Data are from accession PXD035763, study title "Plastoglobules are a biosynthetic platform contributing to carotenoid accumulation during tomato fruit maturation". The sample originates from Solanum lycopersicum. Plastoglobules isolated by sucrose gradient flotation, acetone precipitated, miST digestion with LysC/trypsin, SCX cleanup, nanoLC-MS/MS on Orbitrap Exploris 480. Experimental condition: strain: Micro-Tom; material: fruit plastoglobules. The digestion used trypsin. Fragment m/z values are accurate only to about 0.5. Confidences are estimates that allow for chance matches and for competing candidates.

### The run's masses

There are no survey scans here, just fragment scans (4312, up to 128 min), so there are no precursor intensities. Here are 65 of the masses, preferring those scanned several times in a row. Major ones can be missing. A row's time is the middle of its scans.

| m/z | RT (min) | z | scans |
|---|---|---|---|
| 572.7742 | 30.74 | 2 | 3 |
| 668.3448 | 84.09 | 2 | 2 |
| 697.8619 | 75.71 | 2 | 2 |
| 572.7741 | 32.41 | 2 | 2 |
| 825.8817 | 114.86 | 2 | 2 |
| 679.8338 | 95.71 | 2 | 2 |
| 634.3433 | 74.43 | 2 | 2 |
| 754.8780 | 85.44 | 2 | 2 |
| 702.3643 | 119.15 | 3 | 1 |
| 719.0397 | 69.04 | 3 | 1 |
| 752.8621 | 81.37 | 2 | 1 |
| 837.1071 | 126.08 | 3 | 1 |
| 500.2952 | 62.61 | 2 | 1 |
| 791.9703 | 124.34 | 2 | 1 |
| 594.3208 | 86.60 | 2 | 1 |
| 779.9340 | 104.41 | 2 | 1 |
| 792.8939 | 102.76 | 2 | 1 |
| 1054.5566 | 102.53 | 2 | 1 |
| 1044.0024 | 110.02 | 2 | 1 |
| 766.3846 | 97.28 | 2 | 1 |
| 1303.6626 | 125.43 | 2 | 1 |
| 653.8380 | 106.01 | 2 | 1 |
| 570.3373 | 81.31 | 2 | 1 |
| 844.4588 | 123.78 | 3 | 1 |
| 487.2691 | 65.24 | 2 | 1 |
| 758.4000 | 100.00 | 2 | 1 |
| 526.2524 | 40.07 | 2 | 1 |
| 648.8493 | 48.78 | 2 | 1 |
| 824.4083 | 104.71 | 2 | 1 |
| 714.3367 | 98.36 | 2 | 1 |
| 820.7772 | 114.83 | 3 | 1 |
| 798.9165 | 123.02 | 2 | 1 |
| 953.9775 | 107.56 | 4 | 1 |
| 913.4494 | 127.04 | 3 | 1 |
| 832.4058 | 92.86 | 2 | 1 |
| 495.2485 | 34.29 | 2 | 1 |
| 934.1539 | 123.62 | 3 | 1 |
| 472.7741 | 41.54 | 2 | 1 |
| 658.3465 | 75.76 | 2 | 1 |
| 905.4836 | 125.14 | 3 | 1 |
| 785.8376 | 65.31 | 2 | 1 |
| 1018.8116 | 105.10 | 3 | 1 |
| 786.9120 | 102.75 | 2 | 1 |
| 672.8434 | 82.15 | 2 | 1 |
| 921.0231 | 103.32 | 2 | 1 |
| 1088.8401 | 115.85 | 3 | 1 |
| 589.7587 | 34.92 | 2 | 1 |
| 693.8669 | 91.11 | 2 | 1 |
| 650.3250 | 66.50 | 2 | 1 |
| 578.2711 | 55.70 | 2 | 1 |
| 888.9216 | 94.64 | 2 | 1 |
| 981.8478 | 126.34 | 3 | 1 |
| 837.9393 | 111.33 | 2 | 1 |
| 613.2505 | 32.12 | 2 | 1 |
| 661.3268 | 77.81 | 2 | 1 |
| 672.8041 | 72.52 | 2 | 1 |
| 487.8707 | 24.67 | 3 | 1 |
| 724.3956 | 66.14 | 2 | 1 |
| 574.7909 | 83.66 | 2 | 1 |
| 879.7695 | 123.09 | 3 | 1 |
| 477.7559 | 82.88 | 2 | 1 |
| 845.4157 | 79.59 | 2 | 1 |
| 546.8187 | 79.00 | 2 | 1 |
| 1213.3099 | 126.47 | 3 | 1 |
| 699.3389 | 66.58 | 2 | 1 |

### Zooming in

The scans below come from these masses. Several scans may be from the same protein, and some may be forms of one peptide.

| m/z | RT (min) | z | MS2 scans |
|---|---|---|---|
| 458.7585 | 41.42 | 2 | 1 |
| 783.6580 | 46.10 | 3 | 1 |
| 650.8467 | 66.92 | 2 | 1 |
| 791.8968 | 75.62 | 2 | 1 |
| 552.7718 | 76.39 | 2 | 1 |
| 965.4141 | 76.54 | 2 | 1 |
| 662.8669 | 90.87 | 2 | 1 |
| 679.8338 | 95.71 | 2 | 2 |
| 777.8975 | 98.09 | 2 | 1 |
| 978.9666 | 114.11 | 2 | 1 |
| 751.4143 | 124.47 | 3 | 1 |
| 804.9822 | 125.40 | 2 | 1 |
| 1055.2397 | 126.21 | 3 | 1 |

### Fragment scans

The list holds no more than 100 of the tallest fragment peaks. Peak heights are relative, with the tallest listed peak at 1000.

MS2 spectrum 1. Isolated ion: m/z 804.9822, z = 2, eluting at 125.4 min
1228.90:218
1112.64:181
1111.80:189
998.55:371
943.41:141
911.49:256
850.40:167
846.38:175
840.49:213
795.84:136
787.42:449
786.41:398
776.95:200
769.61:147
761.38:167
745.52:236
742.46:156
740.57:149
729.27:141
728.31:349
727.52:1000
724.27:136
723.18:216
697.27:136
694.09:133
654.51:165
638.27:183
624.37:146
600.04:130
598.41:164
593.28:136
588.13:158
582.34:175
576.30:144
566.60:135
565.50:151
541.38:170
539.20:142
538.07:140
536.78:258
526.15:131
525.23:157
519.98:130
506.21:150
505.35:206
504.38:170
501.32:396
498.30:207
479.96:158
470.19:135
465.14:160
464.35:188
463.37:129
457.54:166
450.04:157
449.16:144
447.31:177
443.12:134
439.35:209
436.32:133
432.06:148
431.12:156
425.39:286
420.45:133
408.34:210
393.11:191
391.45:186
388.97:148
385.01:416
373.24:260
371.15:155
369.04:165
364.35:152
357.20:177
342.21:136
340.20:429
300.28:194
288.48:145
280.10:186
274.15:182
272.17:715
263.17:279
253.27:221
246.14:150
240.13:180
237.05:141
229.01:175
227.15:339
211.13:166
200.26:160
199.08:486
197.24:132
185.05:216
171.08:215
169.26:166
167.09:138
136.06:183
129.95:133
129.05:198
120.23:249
Peptide call: GVDIILSAIPELLQK (0.99)
Explained peaks: a2 or y1-H2O = 129.05, b3 = 272.17, a4 = 357.20, y3-NH3 = 371.15, b4 = 385.01, b5 = 498.30, y4 = 501.32, b6-H2O = 593.28, y6 = 727.52, y7 = 840.49, y8 = 911.49, y9 = 998.55

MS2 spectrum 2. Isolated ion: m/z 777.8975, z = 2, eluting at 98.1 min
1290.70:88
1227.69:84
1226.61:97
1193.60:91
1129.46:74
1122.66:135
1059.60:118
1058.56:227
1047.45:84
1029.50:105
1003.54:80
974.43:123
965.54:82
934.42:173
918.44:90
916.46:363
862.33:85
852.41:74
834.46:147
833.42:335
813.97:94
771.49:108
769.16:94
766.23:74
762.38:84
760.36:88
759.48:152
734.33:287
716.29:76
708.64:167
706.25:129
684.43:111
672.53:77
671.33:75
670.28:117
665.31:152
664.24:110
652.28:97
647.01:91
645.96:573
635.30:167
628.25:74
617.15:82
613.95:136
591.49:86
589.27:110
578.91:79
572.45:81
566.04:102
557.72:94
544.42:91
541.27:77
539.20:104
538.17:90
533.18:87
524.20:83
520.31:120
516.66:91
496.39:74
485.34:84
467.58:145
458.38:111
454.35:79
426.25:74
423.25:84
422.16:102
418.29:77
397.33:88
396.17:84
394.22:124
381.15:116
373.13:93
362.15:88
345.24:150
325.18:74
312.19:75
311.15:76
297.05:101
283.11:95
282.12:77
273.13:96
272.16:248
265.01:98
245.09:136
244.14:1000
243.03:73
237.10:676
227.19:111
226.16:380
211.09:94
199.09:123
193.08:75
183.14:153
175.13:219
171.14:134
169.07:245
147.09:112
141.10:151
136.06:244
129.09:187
Peptide call: TYPAGFM[Oxidation]DVVTIPK (0.99)
Explained peaks: y1-H2O = 129.09, imm. Y = 136.06, y1 = 147.09, y2-H2O = 226.16, a2 = 237.10, y2 = 244.14, b2 = 265.01, b3 = 362.15, y4 = 458.38, y12^2 = 645.96, b7-H2O = 766.23, precursor-H2O^2 = 769.16, y7 = 771.49, y8 = 918.44, y10 = 1122.66, y11 = 1193.60, y12 = 1290.70

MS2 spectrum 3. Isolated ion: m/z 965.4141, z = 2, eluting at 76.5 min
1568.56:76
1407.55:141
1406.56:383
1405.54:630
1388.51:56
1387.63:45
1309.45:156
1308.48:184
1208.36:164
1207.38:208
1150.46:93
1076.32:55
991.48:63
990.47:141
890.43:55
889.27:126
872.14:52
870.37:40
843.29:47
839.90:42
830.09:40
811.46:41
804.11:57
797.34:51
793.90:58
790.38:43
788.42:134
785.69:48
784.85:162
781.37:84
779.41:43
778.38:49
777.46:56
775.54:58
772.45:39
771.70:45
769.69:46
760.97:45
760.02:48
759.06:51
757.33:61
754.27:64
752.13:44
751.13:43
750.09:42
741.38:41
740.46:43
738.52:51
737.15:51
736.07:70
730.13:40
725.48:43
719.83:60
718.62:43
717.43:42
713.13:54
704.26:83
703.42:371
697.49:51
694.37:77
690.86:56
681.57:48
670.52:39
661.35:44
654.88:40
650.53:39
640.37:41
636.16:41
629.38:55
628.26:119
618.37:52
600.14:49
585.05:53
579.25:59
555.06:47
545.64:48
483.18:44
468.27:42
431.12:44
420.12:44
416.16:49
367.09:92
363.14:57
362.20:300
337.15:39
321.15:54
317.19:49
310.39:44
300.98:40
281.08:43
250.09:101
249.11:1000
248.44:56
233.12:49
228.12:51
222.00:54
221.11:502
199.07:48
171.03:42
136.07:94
Peptide call: TFIYPTGC[Carbamidomethyl]TTC[Carbamidomethyl]C[Carbamidomethyl]TGYK (0.99)
Explained peaks: imm. Y = 136.07, a2 = 221.11, b2 = 249.11, b3 = 362.20, b3 M+1 = 363.14, y3 = 367.09, y4 = 468.27, y5 = 628.26, y5 M+1 = 629.38, y12^2 = 703.42, y13^2 = 784.85, y6 = 788.42, y7 = 889.27, y7 M+1 = 890.43, y8 = 990.47, y8 M+1 = 991.48, y9 = 1150.46, y10 = 1207.38, y10 M+1 = 1208.36, y11 = 1308.48, y11 M+1 = 1309.45, y12-NH3 = 1388.51, y12 = 1405.54, y12 M+1 = 1406.56, y13 = 1568.56

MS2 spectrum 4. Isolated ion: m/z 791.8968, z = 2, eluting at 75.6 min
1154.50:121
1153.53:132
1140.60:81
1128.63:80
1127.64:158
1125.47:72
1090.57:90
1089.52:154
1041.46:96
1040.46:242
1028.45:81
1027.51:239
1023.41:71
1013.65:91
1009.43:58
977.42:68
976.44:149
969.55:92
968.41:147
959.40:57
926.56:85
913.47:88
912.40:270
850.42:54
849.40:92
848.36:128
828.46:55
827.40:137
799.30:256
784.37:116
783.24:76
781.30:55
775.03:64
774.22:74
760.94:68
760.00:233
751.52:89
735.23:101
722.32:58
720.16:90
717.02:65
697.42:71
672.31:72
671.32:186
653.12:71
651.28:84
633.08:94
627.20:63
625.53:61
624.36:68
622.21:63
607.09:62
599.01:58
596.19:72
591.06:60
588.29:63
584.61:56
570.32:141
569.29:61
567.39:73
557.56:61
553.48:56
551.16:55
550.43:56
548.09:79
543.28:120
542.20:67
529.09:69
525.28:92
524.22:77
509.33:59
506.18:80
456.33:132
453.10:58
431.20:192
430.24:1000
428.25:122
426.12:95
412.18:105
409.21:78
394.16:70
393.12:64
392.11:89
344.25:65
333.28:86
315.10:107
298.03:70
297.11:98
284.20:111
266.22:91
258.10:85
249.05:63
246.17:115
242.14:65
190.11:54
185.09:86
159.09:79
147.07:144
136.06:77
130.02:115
Peptide call: [Acetyl]-M[Oxidation]EHNTQIQIPSVK (0.99)
Explained peaks: y1 = 147.07, b1 = 190.11, y2 = 246.17, y3 = 333.28, a3 = 428.25, y4 = 430.24, y4 M+1 = 431.20, a4 = 542.20, y5 = 543.28, b4 = 570.32, y11^2 = 633.08, b5 or y6 = 671.32, y12^2 = 697.42, b6-H2O = 781.30, y7 = 784.37, b6 = 799.30, b7 = 912.40, b7 M+1 = 913.47, y9 = 1013.65, b8-NH3 = 1023.41, b8 = 1040.46, b8 M+1 = 1041.46, y10 = 1127.64, y10 M+1 = 1128.63, b9 = 1153.53, b9 M+1 = 1154.50

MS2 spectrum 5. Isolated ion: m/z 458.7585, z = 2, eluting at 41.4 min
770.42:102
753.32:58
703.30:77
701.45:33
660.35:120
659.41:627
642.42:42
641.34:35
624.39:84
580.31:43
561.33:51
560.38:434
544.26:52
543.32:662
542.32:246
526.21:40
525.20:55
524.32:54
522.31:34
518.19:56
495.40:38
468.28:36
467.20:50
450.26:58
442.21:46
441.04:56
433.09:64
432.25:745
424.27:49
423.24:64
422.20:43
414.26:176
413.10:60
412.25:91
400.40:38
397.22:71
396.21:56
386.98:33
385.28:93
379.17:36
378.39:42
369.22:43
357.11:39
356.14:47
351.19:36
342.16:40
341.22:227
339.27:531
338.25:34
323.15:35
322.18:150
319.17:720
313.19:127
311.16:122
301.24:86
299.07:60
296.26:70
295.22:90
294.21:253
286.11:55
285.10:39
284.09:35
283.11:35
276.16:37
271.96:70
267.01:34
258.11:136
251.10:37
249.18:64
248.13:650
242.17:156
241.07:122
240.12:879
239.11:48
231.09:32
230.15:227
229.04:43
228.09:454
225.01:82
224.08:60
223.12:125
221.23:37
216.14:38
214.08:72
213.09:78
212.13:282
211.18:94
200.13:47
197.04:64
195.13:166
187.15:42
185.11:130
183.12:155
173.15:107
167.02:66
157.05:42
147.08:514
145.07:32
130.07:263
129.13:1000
Peptide call: EQVQLATK (0.99)
Explained peaks: y1-H2O = 129.13, y1 = 147.08, a2 or y2-H2O = 230.15, b2-H2O = 240.12, y2 = 248.13, b2 = 258.11, y3-H2O = 301.24, y3 = 319.17, y4-H2O = 414.26, y4 = 432.25, y4 M+1 = 433.09, b4-H2O = 467.20, y5-H2O = 542.32, y5-NH3 = 543.32, y5-NH3 M+1 = 544.26, y5 = 560.38, y5 M+1 = 561.33, b5-H2O = 580.31, y6 = 659.41, y6 M+1 = 660.35, b7-NH3 = 753.32, b7 = 770.42

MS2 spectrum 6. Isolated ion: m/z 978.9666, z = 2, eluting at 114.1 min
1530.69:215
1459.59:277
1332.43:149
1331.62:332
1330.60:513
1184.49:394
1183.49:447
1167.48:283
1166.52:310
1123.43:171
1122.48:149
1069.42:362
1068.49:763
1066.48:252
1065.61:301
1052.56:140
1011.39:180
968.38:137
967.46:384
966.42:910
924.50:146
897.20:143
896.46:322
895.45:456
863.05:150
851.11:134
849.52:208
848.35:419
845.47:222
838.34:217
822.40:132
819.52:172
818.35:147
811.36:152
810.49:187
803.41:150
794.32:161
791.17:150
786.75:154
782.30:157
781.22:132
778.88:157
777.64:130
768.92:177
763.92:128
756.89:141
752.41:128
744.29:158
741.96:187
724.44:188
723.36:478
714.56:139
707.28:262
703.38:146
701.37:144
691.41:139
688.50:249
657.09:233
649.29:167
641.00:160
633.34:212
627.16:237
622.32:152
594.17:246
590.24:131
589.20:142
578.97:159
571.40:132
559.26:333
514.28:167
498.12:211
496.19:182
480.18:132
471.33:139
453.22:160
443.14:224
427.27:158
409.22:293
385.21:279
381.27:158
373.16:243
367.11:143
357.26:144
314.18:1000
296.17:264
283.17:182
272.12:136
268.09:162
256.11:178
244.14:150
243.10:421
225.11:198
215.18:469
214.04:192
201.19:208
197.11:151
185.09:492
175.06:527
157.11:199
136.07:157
Peptide call: ELALAEFDGYC[Carbamidomethyl]EGELIK (0.99)
Explained peaks: imm. Y = 136.07, a2 = 215.18, b2-H2O = 225.11, b2 = 243.10, b3-H2O = 296.17, b3 = 314.18, y3 = 373.16, b4-H2O = 409.22, b4 = 427.27, b5-H2O = 480.18, b5 = 498.12, y5 = 559.26, b6 = 627.16, y6 = 688.50, y14^2 = 822.40, y7 = 848.35, y7 M+1 = 849.52, y8 = 1011.39, y9 = 1068.49, y9 M+1 = 1069.42, y10 = 1183.49, y10 M+1 = 1184.49, y11 = 1330.60, y11 M+1 = 1331.62, y12 = 1459.59, y13 = 1530.69

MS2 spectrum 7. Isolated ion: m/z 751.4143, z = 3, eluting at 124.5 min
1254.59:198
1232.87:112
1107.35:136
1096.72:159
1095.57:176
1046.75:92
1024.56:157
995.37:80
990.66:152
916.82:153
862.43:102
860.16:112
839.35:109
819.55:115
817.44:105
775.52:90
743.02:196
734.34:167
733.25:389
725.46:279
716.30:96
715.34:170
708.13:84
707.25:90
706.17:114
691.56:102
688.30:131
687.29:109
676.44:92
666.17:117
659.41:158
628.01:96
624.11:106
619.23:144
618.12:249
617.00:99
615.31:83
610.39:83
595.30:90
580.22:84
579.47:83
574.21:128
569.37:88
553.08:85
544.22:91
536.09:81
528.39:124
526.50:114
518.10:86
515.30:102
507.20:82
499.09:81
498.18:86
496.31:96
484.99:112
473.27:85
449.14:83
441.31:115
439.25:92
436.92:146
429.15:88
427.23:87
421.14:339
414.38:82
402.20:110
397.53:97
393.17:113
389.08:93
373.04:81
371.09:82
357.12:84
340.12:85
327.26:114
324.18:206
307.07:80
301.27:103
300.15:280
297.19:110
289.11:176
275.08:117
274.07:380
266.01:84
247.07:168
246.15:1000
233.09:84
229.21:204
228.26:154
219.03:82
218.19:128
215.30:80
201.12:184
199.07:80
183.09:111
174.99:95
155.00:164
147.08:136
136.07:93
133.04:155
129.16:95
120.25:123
Peptide call: C[Carbamidomethyl]LFLANDWHASLVPLLLAAK (0.99)
Explained peaks: y1 = 147.08, y2 = 218.19, a2 = 246.15, b2 = 274.07, y3 = 289.11, a3 = 393.17, y4 = 402.20, b3 = 421.14, y5 = 515.30, y6-H2O = 610.39, y12^2 = 617.00, y7 = 725.46, y16^2 = 860.16, y10 = 1024.56, y19^2 = 1046.75, y11 = 1095.57

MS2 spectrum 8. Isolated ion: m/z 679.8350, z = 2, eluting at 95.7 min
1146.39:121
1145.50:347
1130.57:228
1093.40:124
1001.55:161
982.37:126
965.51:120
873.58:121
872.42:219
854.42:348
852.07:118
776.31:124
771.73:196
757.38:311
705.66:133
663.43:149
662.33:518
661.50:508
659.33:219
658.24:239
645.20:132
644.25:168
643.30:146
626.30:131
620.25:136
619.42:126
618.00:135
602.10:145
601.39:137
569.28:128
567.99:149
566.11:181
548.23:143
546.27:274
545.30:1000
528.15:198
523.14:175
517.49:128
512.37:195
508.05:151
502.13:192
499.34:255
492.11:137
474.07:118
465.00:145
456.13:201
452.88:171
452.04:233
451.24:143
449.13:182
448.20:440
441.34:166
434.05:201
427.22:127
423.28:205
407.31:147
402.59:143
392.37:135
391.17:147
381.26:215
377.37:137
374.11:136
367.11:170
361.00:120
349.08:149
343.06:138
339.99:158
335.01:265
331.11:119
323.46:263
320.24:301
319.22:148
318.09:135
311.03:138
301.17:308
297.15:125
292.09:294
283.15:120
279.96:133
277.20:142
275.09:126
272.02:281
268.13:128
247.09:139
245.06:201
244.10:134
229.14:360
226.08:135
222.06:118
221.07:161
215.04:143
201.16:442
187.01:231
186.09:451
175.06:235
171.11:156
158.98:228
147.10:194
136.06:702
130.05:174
Peptide call: DIEEDVIPLC[Carbamidomethyl]R (0.99)
Explained peaks: y1 = 175.06, a2 = 201.16, b2 = 229.14, y2-NH3 = 318.09, y2 = 335.01, b3-H2O = 339.99, y3 = 448.20, y3 M+1 = 449.13, y4 = 545.30, y4 M+1 = 546.27, b5 = 602.10, y5 = 658.24, y6 = 757.38, y7 = 872.42, y7 M+1 = 873.58, y8 = 1001.55, y9 = 1130.57

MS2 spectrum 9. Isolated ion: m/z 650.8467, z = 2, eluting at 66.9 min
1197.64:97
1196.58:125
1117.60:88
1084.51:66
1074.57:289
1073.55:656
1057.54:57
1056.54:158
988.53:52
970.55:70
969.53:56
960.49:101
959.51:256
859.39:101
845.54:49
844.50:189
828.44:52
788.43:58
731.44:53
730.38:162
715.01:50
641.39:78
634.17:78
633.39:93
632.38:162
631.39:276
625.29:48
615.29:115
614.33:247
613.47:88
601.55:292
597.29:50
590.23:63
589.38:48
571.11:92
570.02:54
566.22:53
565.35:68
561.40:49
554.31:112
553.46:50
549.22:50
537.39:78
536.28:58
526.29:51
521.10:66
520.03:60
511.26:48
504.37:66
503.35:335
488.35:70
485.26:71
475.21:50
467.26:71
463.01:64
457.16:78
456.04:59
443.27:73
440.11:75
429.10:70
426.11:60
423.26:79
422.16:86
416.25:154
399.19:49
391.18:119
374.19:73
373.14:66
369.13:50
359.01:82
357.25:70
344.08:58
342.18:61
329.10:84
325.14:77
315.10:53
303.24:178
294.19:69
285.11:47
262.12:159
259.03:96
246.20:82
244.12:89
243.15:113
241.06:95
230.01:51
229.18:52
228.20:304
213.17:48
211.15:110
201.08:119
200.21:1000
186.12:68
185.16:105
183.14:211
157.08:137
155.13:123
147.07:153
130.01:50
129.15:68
Peptide call: NLNDNVQSLGVK (0.99)
Explained peaks: y1-H2O = 129.15, y1 = 147.07, a2 = 200.21, b2-NH3 = 211.15, b2 or y2-H2O = 228.20, y2 = 246.20, y3 = 303.24, b3-NH3 = 325.14, b3 = 342.18, y4 = 416.25, b4-NH3 = 440.11, b4 = 457.16, y5-H2O = 485.26, y5 = 503.35, y5 M+1 = 504.37, b5-NH3 = 554.31, b5 = 571.11, y6-NH3 = 614.33, y6-NH3 M+1 = 615.29, y6 = 631.39, y7 = 730.38, y7 M+1 = 731.44, y8 = 844.50, y8 M+1 = 845.54, y9 = 959.51, y9 M+1 = 960.49, y10-NH3 = 1056.54, y10-NH3 M+1 = 1057.54, y10 = 1073.55, y10 M+1 = 1074.57

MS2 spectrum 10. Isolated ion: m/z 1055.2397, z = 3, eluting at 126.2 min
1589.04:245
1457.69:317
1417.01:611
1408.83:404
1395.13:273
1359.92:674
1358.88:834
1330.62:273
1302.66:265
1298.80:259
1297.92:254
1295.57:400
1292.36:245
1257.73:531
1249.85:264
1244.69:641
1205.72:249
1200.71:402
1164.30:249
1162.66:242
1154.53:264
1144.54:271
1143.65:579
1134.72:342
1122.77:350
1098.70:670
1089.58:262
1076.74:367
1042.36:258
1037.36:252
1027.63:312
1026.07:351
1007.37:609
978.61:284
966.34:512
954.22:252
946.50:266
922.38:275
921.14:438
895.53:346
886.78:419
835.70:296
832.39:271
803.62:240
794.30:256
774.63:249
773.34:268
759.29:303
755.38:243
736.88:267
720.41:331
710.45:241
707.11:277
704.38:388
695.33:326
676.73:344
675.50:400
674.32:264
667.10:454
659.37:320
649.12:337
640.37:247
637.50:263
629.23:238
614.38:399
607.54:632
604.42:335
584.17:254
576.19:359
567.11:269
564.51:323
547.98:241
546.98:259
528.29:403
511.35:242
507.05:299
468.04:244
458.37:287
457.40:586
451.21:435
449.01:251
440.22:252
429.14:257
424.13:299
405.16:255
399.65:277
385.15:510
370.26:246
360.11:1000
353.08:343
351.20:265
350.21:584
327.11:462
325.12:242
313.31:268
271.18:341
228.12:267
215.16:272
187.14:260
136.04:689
Peptide call: ITYADLYQLAGVVAVEVTGGPTIEFVPGRK (0.99)
Explained peaks: imm. Y = 136.04, a2 = 187.14, b2 = 215.16, a3 = 350.21, y3 = 360.11, y4-NH3 = 440.22, y4 = 457.40, b6-H2O = 659.37, y21^3 = 695.33, y15^2 = 794.30, y7 = 832.39, b18^2 = 954.22, y21^2 = 1042.36, y22^2 = 1098.70, y10 = 1143.65, y10 M+1 = 1144.54, y23^2 = 1162.66, y11 = 1200.71, y12 = 1257.73, y13 = 1358.88, y13 M+1 = 1359.92, y14 = 1457.69

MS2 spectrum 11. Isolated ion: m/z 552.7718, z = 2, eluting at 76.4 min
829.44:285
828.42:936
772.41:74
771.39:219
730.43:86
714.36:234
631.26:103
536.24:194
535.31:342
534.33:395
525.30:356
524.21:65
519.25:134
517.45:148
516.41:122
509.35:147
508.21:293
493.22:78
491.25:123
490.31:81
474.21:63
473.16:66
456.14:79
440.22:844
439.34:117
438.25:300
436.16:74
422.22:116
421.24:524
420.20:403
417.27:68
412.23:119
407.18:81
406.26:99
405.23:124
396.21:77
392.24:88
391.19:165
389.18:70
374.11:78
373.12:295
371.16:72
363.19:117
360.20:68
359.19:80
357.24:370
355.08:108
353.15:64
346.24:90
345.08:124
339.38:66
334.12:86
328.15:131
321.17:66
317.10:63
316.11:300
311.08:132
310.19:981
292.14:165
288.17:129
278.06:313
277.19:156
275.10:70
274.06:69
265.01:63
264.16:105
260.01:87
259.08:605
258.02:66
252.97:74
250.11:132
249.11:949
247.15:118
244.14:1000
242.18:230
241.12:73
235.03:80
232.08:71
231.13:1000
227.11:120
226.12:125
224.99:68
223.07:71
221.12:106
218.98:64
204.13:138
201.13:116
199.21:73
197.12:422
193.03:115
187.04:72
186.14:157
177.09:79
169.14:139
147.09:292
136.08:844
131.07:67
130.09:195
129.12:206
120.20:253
Peptide call: EFGGYLQYK (0.99)
Explained peaks: imm. F = 120.20, y1-H2O = 129.12, imm. Y = 136.08, y1 = 147.09, a2 = 249.11, b2-H2O = 259.08, b2 = 277.19, y2-H2O = 292.14, y2 = 310.19, b3-H2O = 316.11, b3 = 334.12, b4-H2O = 373.12, b4-H2O M+1 = 374.11, b4 = 391.19, y3-H2O = 420.20, y3 = 438.25, y3 M+1 = 439.34, y5 = 714.36, y6 = 771.39, y6 M+1 = 772.41, y7 = 828.42, y7 M+1 = 829.44

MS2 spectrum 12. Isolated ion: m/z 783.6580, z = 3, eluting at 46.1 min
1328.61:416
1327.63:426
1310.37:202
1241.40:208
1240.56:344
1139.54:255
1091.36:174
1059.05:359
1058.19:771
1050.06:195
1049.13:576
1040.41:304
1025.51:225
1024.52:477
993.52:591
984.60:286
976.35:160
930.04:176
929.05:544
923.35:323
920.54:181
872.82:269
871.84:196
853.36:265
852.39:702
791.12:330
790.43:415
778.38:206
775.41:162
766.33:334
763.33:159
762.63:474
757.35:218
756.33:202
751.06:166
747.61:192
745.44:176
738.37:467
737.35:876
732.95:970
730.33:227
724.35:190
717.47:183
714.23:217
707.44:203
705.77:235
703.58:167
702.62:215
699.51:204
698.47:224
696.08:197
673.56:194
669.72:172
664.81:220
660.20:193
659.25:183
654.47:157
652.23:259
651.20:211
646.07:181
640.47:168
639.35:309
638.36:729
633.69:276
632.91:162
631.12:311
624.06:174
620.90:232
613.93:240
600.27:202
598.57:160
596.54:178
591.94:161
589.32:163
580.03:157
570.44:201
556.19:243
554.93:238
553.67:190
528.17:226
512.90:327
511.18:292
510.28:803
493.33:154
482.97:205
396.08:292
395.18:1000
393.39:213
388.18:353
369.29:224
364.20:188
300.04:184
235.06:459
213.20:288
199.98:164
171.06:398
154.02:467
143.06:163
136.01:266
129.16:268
Peptide call: SM[Oxidation]EENYDHSTDTADVKDYGR (0.99)
Explained peaks: imm. Y = 136.01, b2 = 235.06, b3 = 364.20, y6^2 = 369.29, y3 = 395.18, y3 M+1 = 396.08, y4 = 510.28, y4 M+1 = 511.18, y9^2 = 512.90, y10^2 = 570.44, y11^2 = 620.90, y5 = 638.36, y5 M+1 = 639.35, b12^2 = 714.23, y13^2 = 732.95, y6 = 737.35, y6 M+1 = 738.37, y14^2 = 790.43, y7 = 852.39, y7 M+1 = 853.36, y15^2 = 871.84, y8 = 923.35, y16^2 = 929.05, y17^2 = 993.52, y9 = 1024.52, y9 M+1 = 1025.51, y18^2 = 1058.19, b9-H2O = 1091.36, y10 = 1139.54, y11 = 1240.56, y11 M+1 = 1241.40, y12 = 1327.63, y12 M+1 = 1328.61

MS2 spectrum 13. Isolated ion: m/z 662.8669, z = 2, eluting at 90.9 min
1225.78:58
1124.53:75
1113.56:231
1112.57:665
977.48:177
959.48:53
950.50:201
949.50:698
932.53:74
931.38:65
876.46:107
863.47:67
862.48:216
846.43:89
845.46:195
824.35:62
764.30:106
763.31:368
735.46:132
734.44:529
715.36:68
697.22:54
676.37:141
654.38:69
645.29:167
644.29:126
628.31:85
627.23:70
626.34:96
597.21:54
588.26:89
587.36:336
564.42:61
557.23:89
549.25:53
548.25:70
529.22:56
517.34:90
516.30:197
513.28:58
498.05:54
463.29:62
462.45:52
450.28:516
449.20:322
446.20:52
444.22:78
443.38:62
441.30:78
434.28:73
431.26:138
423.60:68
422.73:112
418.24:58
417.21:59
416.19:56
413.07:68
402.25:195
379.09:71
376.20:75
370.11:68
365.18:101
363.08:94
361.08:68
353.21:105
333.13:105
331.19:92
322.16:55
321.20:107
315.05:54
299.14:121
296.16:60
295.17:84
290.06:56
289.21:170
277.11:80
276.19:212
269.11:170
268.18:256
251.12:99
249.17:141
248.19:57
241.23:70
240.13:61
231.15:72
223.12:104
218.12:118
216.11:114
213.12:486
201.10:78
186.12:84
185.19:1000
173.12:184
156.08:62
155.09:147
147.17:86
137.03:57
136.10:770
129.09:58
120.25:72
Peptide call: VLYSQFANLAAK (0.99)
Explained peaks: y1-H2O = 129.09, imm. Y = 136.10, y1 = 147.17, a2 = 185.19, y2-NH3 = 201.10, b2 = 213.12, y2 = 218.12, y3 = 289.21, b3 = 376.20, y4 = 402.25, b4 = 463.29, y5 = 516.30, y5 M+1 = 517.34, y6 = 587.36, y6 M+1 = 588.26, y7 = 734.44, y7 M+1 = 735.46, y8-NH3 = 845.46, y8-NH3 M+1 = 846.43, y8 = 862.48, y8 M+1 = 863.47, y9-NH3 = 932.53, y9 = 949.50, y9 M+1 = 950.50, y10 = 1112.57, y10 M+1 = 1113.56, y11 = 1225.78

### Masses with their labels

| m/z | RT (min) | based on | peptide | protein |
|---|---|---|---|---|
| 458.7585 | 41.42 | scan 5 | EQVQLATK | NADP-dependent oxidoreductase domain-containing protein (A0A3Q7I7T0) |
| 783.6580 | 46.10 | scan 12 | SM[Oxidation]EENYDHSTDTADVKDYGR | Oleosin (A0A3Q7GXE5) |
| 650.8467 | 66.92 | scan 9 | NLNDNVQSLGVK | NADP-dependent oxidoreductase domain-containing protein (A0A3Q7I7T0) |
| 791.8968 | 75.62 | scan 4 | [Acetyl]-M[Oxidation]EHNTQIQIPSVK | NADP-dependent oxidoreductase domain-containing protein (A0A3Q7I7T0) |
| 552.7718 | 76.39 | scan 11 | EFGGYLQYK | Oleosin (A0A3Q7GXE5) |
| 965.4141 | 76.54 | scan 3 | TFIYPTGC[Carbamidomethyl]TTC[Carbamidomethyl]C[Carbamidomethyl]TGYK | Proteinase inhibitor type-2 CEVI57 (A0A3Q7FEG3) |
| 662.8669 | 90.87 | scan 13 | VLYSQFANLAAK | NADP-dependent oxidoreductase domain-containing protein (A0A3Q7I7T0) |
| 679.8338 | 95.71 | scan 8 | DIEEDVIPLC[Carbamidomethyl]R | NADP-dependent oxidoreductase domain-containing protein (A0A3Q7I7T0) |
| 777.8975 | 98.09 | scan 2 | TYPAGFM[Oxidation]DVVTIPK | 40S ribosomal protein S4 (A0A3Q7F1W7) |
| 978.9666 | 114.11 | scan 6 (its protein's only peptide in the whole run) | ELALAEFDGYC[Carbamidomethyl]EGELIK | Nucleoid-associated protein (A0A3Q7JSG3) (rests on one peptide) |
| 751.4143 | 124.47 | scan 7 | C[Carbamidomethyl]LFLANDWHASLVPLLLAAK | Starch synthase, chloroplastic/amyloplastic (A0A3Q7FMZ4) |
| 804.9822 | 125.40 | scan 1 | GVDIILSAIPELLQK | Starch synthase, chloroplastic/amyloplastic (A0A3Q7FMZ4) |
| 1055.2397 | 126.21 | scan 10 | ITYADLYQLAGVVAVEVTGGPTIEFVPGRK | Plant heme peroxidase family profile domain-containing protein (A0A3Q7EU63) |

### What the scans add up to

- Scans 1 and 7: 2 peptides of Starch synthase, chloroplastic/amyloplastic (A0A3Q7FMZ4). These scans cover residues 272-291 and 462-476 of its 642 residues.
- Scans 4, 5, 8, 9 and 13: 5 peptides of NADP-dependent oxidoreductase domain-containing protein (A0A3Q7I7T0). These scans cover residues 1-13, 85-92, 508-518, 566-577 and 608-619 of its 660 residues.
- Scans 11 and 12: 2 peptides of Oleosin (LOC101263037, A0A3Q7GXE5). These scans cover residues 117-145 of its 153 residues.